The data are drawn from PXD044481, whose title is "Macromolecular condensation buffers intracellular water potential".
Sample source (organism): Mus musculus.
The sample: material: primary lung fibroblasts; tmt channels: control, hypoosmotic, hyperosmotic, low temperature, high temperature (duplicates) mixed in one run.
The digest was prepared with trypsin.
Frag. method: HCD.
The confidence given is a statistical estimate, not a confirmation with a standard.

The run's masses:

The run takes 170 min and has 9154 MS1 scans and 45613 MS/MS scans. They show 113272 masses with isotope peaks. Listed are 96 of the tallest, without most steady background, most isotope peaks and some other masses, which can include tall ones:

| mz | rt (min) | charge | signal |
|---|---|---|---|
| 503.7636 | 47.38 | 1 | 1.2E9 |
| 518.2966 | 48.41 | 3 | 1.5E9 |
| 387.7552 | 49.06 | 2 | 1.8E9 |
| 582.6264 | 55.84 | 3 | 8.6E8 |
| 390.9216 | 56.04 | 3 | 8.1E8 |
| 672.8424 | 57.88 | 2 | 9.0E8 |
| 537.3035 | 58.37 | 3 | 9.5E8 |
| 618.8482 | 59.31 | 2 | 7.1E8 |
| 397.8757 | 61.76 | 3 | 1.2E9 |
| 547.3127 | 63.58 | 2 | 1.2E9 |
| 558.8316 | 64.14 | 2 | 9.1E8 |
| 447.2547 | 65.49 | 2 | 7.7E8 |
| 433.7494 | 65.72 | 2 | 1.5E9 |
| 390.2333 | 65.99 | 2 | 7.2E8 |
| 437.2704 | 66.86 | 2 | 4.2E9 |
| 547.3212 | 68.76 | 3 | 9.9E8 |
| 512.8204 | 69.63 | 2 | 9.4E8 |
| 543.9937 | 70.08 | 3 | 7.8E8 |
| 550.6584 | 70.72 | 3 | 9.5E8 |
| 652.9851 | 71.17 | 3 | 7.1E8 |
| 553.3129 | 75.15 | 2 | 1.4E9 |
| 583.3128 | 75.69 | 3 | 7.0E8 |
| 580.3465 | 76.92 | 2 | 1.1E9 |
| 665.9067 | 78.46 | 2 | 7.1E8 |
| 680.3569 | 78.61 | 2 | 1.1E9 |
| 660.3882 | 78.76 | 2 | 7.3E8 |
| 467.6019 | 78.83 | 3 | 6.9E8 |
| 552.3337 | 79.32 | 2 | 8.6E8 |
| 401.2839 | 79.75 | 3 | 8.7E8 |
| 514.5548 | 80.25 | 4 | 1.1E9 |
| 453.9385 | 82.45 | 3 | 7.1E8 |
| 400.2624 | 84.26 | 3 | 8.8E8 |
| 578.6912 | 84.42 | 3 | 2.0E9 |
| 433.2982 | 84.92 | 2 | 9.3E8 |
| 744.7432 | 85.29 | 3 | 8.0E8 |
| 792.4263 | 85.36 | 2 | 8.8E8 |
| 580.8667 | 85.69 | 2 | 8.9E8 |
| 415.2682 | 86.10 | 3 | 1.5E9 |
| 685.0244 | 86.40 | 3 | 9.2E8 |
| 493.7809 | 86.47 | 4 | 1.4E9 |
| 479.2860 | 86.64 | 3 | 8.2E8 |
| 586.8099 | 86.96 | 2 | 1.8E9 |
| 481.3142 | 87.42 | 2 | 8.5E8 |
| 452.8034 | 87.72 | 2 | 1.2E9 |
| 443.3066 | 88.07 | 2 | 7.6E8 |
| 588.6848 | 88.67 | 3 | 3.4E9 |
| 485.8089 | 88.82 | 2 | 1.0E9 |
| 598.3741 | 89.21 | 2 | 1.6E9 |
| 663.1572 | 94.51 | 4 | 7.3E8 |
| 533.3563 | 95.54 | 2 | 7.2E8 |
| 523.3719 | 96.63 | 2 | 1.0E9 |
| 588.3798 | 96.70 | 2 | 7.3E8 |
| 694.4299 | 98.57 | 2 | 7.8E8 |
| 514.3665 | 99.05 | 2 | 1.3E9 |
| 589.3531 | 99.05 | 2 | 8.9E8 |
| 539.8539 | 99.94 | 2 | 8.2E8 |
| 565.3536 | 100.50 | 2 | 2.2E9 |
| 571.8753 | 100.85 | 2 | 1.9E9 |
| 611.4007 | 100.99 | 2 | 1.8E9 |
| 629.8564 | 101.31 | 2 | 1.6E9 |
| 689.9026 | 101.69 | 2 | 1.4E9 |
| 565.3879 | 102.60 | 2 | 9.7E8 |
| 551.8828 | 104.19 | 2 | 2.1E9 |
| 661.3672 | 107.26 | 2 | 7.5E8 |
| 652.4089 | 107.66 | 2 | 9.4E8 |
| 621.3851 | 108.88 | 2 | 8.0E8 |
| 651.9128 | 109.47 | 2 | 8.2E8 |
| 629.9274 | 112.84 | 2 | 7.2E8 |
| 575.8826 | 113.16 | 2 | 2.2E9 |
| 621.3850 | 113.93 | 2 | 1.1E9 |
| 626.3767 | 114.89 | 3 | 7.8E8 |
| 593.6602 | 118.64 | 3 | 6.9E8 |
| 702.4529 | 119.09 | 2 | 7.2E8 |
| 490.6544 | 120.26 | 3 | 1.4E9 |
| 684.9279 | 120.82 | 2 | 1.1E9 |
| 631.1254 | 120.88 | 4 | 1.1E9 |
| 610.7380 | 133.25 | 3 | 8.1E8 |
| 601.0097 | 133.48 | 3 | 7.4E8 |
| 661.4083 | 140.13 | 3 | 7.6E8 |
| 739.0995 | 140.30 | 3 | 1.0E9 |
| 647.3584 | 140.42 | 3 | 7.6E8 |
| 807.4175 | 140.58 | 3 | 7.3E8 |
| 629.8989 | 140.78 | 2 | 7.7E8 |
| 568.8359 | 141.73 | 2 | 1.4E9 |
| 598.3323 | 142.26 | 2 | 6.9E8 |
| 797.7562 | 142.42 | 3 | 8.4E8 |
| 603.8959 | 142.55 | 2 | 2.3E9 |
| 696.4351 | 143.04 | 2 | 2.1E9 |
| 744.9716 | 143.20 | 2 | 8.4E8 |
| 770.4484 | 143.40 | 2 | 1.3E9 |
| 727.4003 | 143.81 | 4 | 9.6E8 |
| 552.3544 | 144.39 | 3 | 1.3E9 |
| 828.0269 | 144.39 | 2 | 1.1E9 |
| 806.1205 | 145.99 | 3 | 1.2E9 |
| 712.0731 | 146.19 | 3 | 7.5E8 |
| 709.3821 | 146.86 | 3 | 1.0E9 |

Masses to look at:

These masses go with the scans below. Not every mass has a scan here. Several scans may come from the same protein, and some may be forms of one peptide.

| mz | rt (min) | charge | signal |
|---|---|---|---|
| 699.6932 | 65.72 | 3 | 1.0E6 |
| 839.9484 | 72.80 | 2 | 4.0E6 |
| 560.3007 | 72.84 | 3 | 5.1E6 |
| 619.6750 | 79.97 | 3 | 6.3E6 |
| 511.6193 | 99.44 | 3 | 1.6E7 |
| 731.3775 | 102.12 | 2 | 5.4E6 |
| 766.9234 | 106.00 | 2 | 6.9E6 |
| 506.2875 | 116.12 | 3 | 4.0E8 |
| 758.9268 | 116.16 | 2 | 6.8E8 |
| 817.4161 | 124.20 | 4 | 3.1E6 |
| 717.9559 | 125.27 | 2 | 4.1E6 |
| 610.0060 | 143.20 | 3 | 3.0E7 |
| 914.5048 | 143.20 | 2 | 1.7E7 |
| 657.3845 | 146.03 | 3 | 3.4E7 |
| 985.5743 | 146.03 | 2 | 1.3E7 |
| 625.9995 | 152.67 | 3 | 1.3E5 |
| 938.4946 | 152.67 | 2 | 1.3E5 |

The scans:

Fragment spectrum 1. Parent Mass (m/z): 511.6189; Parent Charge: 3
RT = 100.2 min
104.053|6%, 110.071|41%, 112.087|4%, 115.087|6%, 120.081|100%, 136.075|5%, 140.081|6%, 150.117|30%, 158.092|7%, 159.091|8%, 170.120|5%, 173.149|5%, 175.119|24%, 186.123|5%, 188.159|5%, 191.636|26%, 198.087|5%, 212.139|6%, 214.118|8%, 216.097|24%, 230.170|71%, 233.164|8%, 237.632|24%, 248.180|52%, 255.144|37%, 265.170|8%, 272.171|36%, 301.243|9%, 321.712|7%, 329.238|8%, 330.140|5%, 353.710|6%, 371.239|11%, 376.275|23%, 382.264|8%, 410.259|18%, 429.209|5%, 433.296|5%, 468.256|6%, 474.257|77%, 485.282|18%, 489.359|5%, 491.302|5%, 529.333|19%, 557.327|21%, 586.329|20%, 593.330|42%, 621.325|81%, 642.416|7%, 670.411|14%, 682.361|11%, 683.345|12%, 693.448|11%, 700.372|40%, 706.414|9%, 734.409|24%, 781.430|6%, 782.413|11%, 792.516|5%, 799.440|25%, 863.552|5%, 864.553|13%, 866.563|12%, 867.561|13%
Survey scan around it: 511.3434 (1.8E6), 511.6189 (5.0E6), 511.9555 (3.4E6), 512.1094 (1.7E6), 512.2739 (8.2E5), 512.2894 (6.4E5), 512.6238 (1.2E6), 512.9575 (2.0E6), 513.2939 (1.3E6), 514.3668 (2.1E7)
ID: (+229.16)-PM(+15.99)FIVNTNVPR (prob. 99%)
Protein: Macrophage migration inhibitory factor (Mif, P34884)
Identified fragments:
imm(F)	120.081
b3	621.325
b2	474.257
tag ion	230.170
a3	593.330
y6	700.372
y2-NH3	255.144
y2	272.171
y7	799.440
b4	734.409
y1	175.119
int(NT)	216.097
b3-CH4SO	557.327
y5	586.329
y4	485.282
b2-CH4SO	410.259
b4-CH4SO	670.411
y6-NH3	683.345
y7-NH3	782.413
y3	371.239
y6-H2O	682.361
a4	706.414
int(VN)	214.118
y1-NH3	158.092
y4-NH3	468.256
imm(M)	104.053
y7-H2O	781.430
int(NTN)	330.140
int(NT-H2O)	198.087
int(VNTN)	429.209
y3++	186.123
imm(R-NH3)	112.087

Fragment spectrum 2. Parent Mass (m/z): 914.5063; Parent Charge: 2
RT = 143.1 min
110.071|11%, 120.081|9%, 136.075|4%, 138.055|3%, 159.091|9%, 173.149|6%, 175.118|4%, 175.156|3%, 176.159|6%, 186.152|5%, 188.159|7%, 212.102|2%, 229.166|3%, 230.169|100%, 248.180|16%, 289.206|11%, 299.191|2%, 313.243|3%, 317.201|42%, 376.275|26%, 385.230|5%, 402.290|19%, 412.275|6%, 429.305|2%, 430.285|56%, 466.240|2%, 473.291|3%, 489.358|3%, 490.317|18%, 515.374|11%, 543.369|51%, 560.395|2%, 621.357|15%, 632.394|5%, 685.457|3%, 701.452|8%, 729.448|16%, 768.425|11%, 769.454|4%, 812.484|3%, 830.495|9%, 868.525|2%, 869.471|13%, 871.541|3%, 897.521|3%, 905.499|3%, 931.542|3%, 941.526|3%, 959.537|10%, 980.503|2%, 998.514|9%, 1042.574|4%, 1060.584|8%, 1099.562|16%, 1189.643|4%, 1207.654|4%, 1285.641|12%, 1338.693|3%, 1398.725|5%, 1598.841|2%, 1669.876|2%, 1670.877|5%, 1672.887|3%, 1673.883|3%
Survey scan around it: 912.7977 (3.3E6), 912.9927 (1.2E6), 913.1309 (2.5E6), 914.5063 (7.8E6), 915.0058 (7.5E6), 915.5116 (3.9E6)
ID: (+229.16)-SLLWTETFMNK(+229.16) (prob. 99%)
Protein: Integrin alpha-V (Itgav, P43406)
Identified fragments:
tag ion	230.169
b2	430.285
b3	543.369
b1	317.201
y1	376.275
a2	402.290
y2	490.317
y7	1099.562
b4	729.448
y3	621.357
y5	869.471
y8	1285.641
a3	515.374
y4	768.425
a1	289.206
b6	959.537
imm(W)	159.091
imm(F)	120.081
b5	830.495
y6	998.514
b7	1060.584
a4	701.452
b2-H2O	412.275
y9	1398.725
b7-H2O	1042.574
b8-H2O	1189.643
b8	1207.654
y2-NH3	473.291
p-H2O++	905.499
b6-H2O	941.526
b5-H2O	812.484
a6	931.542
b9	1338.693
y6-H2O	980.503

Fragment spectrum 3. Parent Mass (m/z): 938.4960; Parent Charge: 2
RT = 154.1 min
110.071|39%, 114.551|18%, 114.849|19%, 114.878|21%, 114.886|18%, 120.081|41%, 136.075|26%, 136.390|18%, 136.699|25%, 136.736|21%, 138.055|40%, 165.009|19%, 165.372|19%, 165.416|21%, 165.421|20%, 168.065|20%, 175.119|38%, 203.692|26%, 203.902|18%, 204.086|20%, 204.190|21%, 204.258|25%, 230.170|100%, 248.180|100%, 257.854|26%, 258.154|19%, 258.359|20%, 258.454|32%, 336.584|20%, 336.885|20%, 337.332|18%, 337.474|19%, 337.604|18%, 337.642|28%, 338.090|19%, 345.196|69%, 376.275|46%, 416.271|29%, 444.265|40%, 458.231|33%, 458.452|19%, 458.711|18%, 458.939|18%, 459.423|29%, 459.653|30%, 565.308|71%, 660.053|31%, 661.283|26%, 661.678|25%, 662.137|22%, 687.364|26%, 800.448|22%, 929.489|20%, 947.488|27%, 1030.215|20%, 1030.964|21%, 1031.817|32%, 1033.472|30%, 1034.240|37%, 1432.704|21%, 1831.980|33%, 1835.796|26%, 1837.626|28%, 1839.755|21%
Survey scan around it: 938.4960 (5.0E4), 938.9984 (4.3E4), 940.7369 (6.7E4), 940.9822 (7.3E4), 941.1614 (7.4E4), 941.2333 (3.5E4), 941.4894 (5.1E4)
ID: (+229.16)-DVAGDIFHQQC(+57.02)K(+229.16) (prob. 90%)
Protein: Glucose-6-phosphate 1-dehydrogenase X (G6pdx, Q00612)
Identified fragments:
tag ion	230.170
b1	345.196
y1	376.275
imm(F)	120.081
b2	444.265
imm(H)	110.071
a2	416.271
b7	947.488
b5	687.364
b6	800.448
y10	1432.704
y5	929.489

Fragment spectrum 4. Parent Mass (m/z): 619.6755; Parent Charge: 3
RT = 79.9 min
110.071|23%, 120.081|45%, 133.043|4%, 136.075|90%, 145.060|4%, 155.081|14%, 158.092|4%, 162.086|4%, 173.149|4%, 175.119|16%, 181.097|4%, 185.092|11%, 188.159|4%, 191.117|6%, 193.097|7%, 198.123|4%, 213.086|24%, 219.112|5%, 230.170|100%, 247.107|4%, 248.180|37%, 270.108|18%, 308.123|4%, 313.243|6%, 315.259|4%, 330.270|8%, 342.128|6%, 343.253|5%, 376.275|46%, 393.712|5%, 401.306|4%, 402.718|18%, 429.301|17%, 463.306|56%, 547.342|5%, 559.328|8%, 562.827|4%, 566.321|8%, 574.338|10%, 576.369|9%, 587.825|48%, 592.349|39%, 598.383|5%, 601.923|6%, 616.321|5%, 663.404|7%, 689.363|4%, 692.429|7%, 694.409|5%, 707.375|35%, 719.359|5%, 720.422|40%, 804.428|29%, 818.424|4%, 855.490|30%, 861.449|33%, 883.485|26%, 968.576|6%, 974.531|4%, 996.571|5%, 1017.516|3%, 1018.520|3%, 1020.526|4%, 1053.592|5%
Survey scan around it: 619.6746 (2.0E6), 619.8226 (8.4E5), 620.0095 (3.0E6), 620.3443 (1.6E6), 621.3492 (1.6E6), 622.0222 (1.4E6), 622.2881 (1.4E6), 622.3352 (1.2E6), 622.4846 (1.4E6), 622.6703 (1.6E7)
ID: K(+229.16)AFSGYLGPDESK(+229.16) (prob. 95%)
Protein: S-formylglutathione hydrolase (Esd, Q9R0P3)
Identified fragments:
tag ion	230.170
imm(Y)	136.075
y2	463.306
y1	376.275
imm(F)	120.081
b5	720.422
y3	592.349
y4	707.375
y6	861.449
a6	855.490
y5	804.428
b6	883.485
int(PD)	213.086
y5++	402.718
int(GPD)	270.108
b2	429.301
int(GP)	155.081
int(PD-CO)	185.092
y3-H2O	574.338
b3	576.369
a1	330.270
b4	663.404
a5	692.429
int(AF-CO)	191.117
int(PDE)	342.128
a7	968.576
int(AF)	219.112
y5-H2O++	393.712
b8	1053.592
b7	996.571
int(SG)	145.060
y7	974.531
int(SGY)	308.123
y4-H2O	689.363
a2	401.306

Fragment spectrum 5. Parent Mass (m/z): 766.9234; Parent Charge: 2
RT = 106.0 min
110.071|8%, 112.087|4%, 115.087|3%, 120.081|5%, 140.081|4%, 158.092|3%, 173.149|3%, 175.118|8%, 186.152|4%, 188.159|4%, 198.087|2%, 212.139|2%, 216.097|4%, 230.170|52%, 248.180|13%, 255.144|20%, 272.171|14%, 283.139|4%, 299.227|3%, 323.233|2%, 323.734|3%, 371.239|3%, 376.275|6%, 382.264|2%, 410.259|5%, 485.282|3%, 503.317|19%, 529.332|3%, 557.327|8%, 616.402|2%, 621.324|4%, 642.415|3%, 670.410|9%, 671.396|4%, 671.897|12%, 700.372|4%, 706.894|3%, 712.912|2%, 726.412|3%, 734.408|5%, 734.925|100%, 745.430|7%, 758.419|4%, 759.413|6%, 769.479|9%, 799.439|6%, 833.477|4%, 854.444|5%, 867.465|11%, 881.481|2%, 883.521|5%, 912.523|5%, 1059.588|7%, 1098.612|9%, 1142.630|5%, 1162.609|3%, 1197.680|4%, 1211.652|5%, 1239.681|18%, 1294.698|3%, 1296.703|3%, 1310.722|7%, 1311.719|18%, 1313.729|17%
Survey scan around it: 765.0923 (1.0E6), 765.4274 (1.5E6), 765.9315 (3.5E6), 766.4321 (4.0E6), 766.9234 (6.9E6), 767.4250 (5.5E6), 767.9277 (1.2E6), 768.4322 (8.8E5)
Same neutral mass as scan 1, at another charge, but 6 min later. The peaks in common include that scan's b3, b4, y1, y2, y3, y4, y6 and y7.
ID: (+229.16)-PM(+15.99)FIVNTNVPR (prob. 99%)
Protein: Macrophage migration inhibitory factor (Mif, P34884)
Identified fragments:
p-CH4SO++	734.925
tag ion	230.170
y2-NH3	255.144
y2	272.171
b8-CH4SO	1098.612
b4-CH4SO	670.410
b5-CH4SO	769.479
b3-CH4SO	557.327
y1	175.118
y9	1059.588
y7	799.439
b4	734.408
b2-CH4SO	410.259
y8	912.523
imm(F)	120.081
y10-CH4SO	1142.630
b6-CH4SO	883.521
b5	833.477
b9-CH4SO	1197.680
y6	700.372
b3	621.324
imm(R-NH3)	112.087
a1	299.227
b8	1162.609
y1-NH3	158.092
y4	485.282
y3	371.239

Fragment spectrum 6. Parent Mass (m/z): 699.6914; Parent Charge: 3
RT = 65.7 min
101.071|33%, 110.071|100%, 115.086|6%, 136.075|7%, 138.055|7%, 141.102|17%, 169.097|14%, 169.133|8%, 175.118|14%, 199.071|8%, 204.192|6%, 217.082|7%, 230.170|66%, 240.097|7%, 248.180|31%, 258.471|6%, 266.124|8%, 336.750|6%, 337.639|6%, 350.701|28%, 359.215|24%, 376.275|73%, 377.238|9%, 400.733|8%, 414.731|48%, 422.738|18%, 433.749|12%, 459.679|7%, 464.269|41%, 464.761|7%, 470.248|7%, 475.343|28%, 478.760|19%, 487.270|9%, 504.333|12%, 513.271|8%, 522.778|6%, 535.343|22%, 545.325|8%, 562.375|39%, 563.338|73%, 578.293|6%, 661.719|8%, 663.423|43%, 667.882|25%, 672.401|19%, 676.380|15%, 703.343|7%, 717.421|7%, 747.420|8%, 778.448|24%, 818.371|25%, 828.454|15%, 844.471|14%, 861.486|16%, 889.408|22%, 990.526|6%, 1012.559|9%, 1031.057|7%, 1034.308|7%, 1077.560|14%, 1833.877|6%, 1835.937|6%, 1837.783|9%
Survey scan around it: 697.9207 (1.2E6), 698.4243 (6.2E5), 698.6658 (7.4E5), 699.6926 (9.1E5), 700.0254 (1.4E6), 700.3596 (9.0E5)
ID: (+229.16)-FSVHQQSEM(+15.99)DTSVK(+229.16) (prob. 99%)
Protein: Integrin alpha-V (Itgav, P43406)
Identified fragments:
imm(H)	110.071
b3	563.338
y1	376.275
tag ion	230.170
b5++	414.731
y4	663.423
b2	464.269
y3	562.375
imm(Q)	101.071
b4++	350.701
y2	475.343
y5	778.448
a3	535.343
b6++	478.760
y6-CH4SO	861.486
b5	828.454
y8-CH4SO	1077.560
b1	377.238
b7-H2O++	513.271
b3-H2O	545.325
int(SE-H2O)	199.071
int(HQ)	266.124
int(SE)	217.082
b6-NH3++	470.248
y7-CH4SO	990.526

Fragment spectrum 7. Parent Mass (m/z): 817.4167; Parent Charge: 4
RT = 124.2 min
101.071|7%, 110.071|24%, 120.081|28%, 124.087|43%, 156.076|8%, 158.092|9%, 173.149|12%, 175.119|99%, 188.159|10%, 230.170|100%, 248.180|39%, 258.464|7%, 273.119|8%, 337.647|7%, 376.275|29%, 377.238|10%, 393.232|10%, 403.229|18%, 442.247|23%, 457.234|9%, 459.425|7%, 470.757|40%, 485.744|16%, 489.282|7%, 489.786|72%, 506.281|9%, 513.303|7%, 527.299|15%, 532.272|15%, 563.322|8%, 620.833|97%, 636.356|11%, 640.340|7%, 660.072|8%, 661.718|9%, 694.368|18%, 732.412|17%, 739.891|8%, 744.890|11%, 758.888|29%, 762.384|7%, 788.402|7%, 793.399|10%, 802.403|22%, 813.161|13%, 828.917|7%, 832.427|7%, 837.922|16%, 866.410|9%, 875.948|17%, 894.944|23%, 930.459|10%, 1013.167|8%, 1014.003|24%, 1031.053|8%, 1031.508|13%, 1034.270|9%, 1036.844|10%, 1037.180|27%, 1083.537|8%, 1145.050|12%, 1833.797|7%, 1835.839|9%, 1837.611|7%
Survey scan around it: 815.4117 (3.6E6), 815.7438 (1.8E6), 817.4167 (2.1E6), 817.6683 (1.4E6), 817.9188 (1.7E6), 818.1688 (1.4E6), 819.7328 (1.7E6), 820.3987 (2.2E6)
ID: (+229.16)-FEK(+229.16)DFDFESANAQFNK(+229.16)EEIDR (prob. 99%)
Protein: Protein LSM14 homolog A (Lsm14a, Q8K2F8)
Identified fragments:
tag ion	230.170
y1	175.119
b6++	620.833
b4++	489.786
b8++	758.888
imm(F)	120.081
y15++	1014.003
b11++	894.944
b9++	802.403
y3	403.229
b7++	694.368
y13++	875.948
b10++	837.922
y4	532.272
p-NH3++++	813.161
y17++	1145.050
b12++	930.459
b1	377.238
b9-H2O++	793.399
b2	506.281
y1-NH3	158.092
y2-NH3	273.119
b5++	563.322
y10++	739.891
y11-NH3++	788.402
b10-H2O++	828.917
y8++	640.340
imm(Q)	101.071
y12++	832.427

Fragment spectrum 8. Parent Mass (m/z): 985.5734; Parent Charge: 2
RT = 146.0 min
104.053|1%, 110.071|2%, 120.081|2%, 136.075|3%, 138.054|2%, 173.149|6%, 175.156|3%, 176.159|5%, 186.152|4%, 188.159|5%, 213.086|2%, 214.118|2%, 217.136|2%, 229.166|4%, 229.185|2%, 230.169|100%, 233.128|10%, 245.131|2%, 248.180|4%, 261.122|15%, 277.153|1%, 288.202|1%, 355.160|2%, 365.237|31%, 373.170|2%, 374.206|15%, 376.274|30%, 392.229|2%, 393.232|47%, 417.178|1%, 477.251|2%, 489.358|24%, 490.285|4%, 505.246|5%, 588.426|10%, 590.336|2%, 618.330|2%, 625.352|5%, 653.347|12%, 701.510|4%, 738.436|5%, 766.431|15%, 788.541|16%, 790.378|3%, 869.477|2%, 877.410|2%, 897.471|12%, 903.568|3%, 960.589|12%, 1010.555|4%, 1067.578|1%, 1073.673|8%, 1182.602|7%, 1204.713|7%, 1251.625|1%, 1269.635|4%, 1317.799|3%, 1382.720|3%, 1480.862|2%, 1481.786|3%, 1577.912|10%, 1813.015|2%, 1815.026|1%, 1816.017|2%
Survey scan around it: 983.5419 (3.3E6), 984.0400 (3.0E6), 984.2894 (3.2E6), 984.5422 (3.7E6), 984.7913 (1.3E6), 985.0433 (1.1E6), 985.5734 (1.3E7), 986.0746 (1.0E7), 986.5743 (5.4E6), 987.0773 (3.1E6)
ID: (+229.16)-YPYLMLGDSLVLK(+229.16) (prob. 99%)
Protein: Protein O-glucosyltransferase 3 (Poglut3, G5E897)
Identified fragments:
tag ion	230.169
b1	393.232
a1	365.237
y1	376.274
y2	489.358
y5	788.541
int(PYL)	374.206
int(PY)	261.122
b4	766.431
b3	653.347
b5	897.471
y7	960.589
y3	588.426
y12	1577.912
int(PY-CO)	233.128
y8	1073.673
y9	1204.713
b8	1182.602
a4	738.436
int(PYLM)	505.246
a3	625.352
b6	1010.555
y4	701.510
b2	490.285
b9	1269.635
y6	903.568
y10	1317.799
b10	1382.720
imm(Y)	136.075
b11	1481.786
int(PYLML)	618.330
int(LM)	245.131
a5	869.477
int(LGDS)	373.170
int(LM-CO)	217.136
y11	1480.862
int(YL)	277.153
b7	1067.578
b9-H2O	1251.625
imm(M)	104.053
int(MLGD)	417.178

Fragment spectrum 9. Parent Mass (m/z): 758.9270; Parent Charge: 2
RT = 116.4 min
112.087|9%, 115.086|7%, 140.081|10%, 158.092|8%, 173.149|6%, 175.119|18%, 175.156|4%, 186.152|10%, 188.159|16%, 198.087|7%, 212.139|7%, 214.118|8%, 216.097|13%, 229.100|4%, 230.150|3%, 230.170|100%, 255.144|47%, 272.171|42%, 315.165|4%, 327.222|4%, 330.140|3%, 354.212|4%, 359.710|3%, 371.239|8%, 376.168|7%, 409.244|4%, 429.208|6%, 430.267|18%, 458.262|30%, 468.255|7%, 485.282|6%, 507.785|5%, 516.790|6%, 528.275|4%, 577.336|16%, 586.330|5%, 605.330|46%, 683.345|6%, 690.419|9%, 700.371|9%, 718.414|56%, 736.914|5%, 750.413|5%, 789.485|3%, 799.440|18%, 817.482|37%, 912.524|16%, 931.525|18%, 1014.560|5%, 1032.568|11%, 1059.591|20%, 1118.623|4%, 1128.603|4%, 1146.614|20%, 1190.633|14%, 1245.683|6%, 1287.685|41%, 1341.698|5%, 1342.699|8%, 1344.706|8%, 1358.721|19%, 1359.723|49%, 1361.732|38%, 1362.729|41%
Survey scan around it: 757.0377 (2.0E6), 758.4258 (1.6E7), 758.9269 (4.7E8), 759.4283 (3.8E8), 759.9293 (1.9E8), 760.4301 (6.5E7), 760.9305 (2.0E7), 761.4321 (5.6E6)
Compared with scan 5, the neutral mass is about 15.99 Da lighter. Recurring here: that scan's y1, y2, y3, y4, y6, y7, y8 and y9. Moved by the same mass: scan 5's b3 to 605.330, b4 to 718.414, b5 to 817.482, b8 to 1146.614.
ID: (+229.16)-PMFIVNTNVPR (prob. 99%)
Protein: Macrophage migration inhibitory factor (Mif, P34884)
Identified fragments:
tag ion	230.170
b4	718.414
y2-NH3	255.144
b3	605.330
y2	272.171
b5	817.482
b2	458.262
b8	1146.614
y9	1059.591
y7	799.440
a2	430.267
y1	175.119
b6	931.525
y8	912.524
a3	577.336
y10	1190.633
int(NT)	216.097
b7	1032.568
y6	700.371
imm(R-NH3)	112.087
a4	690.419
y3	371.239
y1-NH3	158.092
int(VN)	214.118
y4-NH3	468.255
int(NT-H2O)	198.087
y4	485.282
int(VNTN)	429.208
y6-NH3	683.345
b9	1245.683
y5	586.330
b7-H2O	1014.560
p-NH3++	750.413
b8-H2O	1128.603
a8	1118.623
int(VNT)	315.165
b1	327.222
y3-NH3	354.212
a5	789.485
int(NTN)	330.140

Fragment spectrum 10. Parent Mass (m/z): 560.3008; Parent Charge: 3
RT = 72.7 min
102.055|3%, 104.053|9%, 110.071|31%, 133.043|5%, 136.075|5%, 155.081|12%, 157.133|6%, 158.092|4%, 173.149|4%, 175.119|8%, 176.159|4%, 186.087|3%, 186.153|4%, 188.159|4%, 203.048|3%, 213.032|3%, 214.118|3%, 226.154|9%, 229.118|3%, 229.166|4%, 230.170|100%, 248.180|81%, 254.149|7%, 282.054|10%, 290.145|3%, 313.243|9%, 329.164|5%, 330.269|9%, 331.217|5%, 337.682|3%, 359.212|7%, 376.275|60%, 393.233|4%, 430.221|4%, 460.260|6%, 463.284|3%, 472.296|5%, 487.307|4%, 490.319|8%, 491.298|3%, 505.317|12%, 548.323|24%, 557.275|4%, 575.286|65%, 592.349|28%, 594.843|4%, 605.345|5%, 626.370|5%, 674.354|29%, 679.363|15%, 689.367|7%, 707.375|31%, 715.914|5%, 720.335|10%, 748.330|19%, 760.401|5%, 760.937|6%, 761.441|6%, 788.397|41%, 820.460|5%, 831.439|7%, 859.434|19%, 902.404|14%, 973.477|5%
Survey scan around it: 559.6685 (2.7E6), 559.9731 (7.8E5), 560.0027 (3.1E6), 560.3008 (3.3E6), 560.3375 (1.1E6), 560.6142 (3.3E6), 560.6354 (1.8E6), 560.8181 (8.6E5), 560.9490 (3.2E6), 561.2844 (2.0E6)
ID: (+229.16)-TEDVNALDSEK(+229.16) (prob. 99%)
Protein: Serine/threonine-protein phosphatase 6 regulatory ankyrin repeat subunit B (Ankrd44, B2RXR6)
Identified fragments:
tag ion	230.170
b3	575.286
y1	376.275
b5	788.397
y4	707.375
b4	674.354
y3	592.349
b6	859.434
y2	505.317
y4-H2O	689.367
a6	831.439
b2	460.260
y5	820.460
b1	331.217
a5	760.401
b3-H2O	557.275
y2-H2O	487.307
imm(E)	102.055

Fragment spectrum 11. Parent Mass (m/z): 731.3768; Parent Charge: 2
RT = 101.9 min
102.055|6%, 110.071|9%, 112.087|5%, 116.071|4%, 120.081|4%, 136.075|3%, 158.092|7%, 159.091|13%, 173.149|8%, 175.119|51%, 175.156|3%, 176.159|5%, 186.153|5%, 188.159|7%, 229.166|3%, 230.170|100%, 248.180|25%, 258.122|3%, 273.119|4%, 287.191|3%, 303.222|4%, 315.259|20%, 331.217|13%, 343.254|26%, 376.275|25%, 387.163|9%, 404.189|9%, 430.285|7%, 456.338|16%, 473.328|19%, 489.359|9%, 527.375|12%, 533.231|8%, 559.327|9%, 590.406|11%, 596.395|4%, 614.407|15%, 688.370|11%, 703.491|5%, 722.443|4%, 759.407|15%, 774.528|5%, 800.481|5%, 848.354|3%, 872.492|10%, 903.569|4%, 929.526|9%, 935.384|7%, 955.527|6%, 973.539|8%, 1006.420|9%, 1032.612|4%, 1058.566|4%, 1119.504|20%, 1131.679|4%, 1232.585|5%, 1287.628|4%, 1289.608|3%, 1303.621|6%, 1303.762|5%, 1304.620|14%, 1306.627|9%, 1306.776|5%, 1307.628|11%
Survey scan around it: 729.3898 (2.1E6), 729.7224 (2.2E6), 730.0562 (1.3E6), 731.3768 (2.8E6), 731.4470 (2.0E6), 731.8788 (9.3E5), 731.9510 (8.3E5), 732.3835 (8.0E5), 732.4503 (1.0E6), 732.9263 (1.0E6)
ID: (+229.16)-ILASWEENDR (prob. 99%)
Protein: Serine/threonine-protein phosphatase 6 regulatory subunit 1 (Ppp6r1, Q7TSI3)
Identified fragments:
tag ion	230.170
y1	175.119
b1	343.254
a1	315.259
y9	1119.504
b2	456.338
b4	614.407
imm(W)	159.091
b3	527.375
y3-NH3	387.163
b6	929.526
y3	404.189
y8	1006.420
y4	533.231
y7	935.384
y1-NH3	158.092
imm(E)	102.055
b5	800.481
imm(R-NH3)	112.087
y2-NH3	273.119
b9	1287.628
b4-H2O	596.395
b7	1058.566
y6	848.354
Looks chimeric with: (+229.16)-TVEEALTIK(+229.16) (2+, m/z 731.45): y1 376.275, b2 430.285, y2 489.359, b3 559.327, y3 590.406, b4 688.370, y4 703.491, b5 759.407, y5 774.528, b6 872.492, y6 903.569, b7 973.539, y7 1032.612, y8 1131.679

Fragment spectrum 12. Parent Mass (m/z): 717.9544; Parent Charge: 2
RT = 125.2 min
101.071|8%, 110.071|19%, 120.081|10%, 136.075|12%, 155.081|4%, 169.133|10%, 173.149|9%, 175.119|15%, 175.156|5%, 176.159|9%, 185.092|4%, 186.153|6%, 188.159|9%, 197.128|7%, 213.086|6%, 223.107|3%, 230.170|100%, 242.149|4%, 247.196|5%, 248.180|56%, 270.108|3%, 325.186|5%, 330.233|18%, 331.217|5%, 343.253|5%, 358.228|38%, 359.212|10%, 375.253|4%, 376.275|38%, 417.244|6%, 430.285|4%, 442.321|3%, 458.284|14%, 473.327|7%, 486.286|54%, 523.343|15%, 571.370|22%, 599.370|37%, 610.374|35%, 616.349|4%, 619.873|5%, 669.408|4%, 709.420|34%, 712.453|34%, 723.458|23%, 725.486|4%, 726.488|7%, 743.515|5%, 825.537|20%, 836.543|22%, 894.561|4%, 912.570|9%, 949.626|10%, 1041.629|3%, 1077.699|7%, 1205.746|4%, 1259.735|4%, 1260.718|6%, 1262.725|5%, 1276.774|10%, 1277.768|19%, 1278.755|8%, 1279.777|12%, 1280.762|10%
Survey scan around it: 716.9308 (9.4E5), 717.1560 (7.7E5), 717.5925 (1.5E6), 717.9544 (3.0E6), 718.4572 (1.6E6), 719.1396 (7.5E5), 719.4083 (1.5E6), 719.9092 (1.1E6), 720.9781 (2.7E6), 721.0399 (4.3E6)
ID: (+229.16)-QQILLSFK(+229.16) (prob. 99%)
Protein: Annexin A11 (Anxa11, P97384)
Identified fragments:
tag ion	230.170
b2	486.286
b1	358.228
y1	376.275
b3	599.370
y3	610.374
b4	712.453
y4	723.458
a3	571.370
y5	836.543
b5	825.537
a1	330.233
y2	523.343
imm(F)	120.081
y6	949.626
b6	912.570
imm(Q)	101.071
int(QI)	242.149
b6-H2O	894.561
b7-H2O	1041.629

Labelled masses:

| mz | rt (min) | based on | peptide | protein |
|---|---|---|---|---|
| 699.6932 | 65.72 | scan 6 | (+229.16)-FSVHQQSEM(+15.99)DTSVK(+229.16) | Itgav |
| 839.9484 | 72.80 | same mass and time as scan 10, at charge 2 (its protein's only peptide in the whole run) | (+229.16)-TEDVNALDSEK(+229.16) | Ankrd44 (rests on one peptide) |
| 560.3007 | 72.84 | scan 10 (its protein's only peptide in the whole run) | (+229.16)-TEDVNALDSEK(+229.16) | Ankrd44 (rests on one peptide) |
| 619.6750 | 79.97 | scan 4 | K(+229.16)AFSGYLGPDESK(+229.16) | Esd |
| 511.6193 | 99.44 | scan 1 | (+229.16)-PM(+15.99)FIVNTNVPR | Mif |
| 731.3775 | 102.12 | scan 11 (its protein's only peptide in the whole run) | (+229.16)-ILASWEENDR | Ppp6r1 (rests on one peptide) |
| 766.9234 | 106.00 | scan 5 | (+229.16)-PM(+15.99)FIVNTNVPR | Mif |
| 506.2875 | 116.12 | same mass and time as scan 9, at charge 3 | (+229.16)-PMFIVNTNVPR | Mif |
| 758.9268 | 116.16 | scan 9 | (+229.16)-PMFIVNTNVPR | Mif |
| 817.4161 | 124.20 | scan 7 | (+229.16)-FEK(+229.16)DFDFESANAQFNK(+229.16)EEIDR | Lsm14a |
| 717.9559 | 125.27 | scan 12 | (+229.16)-QQILLSFK(+229.16) | Anxa11 |
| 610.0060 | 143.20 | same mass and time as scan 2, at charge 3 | (+229.16)-SLLWTETFMNK(+229.16) | Itgav |
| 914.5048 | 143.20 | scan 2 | (+229.16)-SLLWTETFMNK(+229.16) | Itgav |
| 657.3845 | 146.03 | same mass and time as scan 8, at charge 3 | (+229.16)-YPYLMLGDSLVLK(+229.16) | Poglut3 |
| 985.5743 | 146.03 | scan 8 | (+229.16)-YPYLMLGDSLVLK(+229.16) | Poglut3 |
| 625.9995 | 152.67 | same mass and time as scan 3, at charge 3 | (+229.16)-DVAGDIFHQQC(+57.02)K(+229.16) | G6pdx |
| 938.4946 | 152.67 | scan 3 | (+229.16)-DVAGDIFHQQC(+57.02)K(+229.16) | G6pdx |

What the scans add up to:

- Scans 2 and 6: 2 peptides of Integrin alpha-V (Itgav, P43406). These scans cover residues 729-742 and 927-937 of its 1044 residues.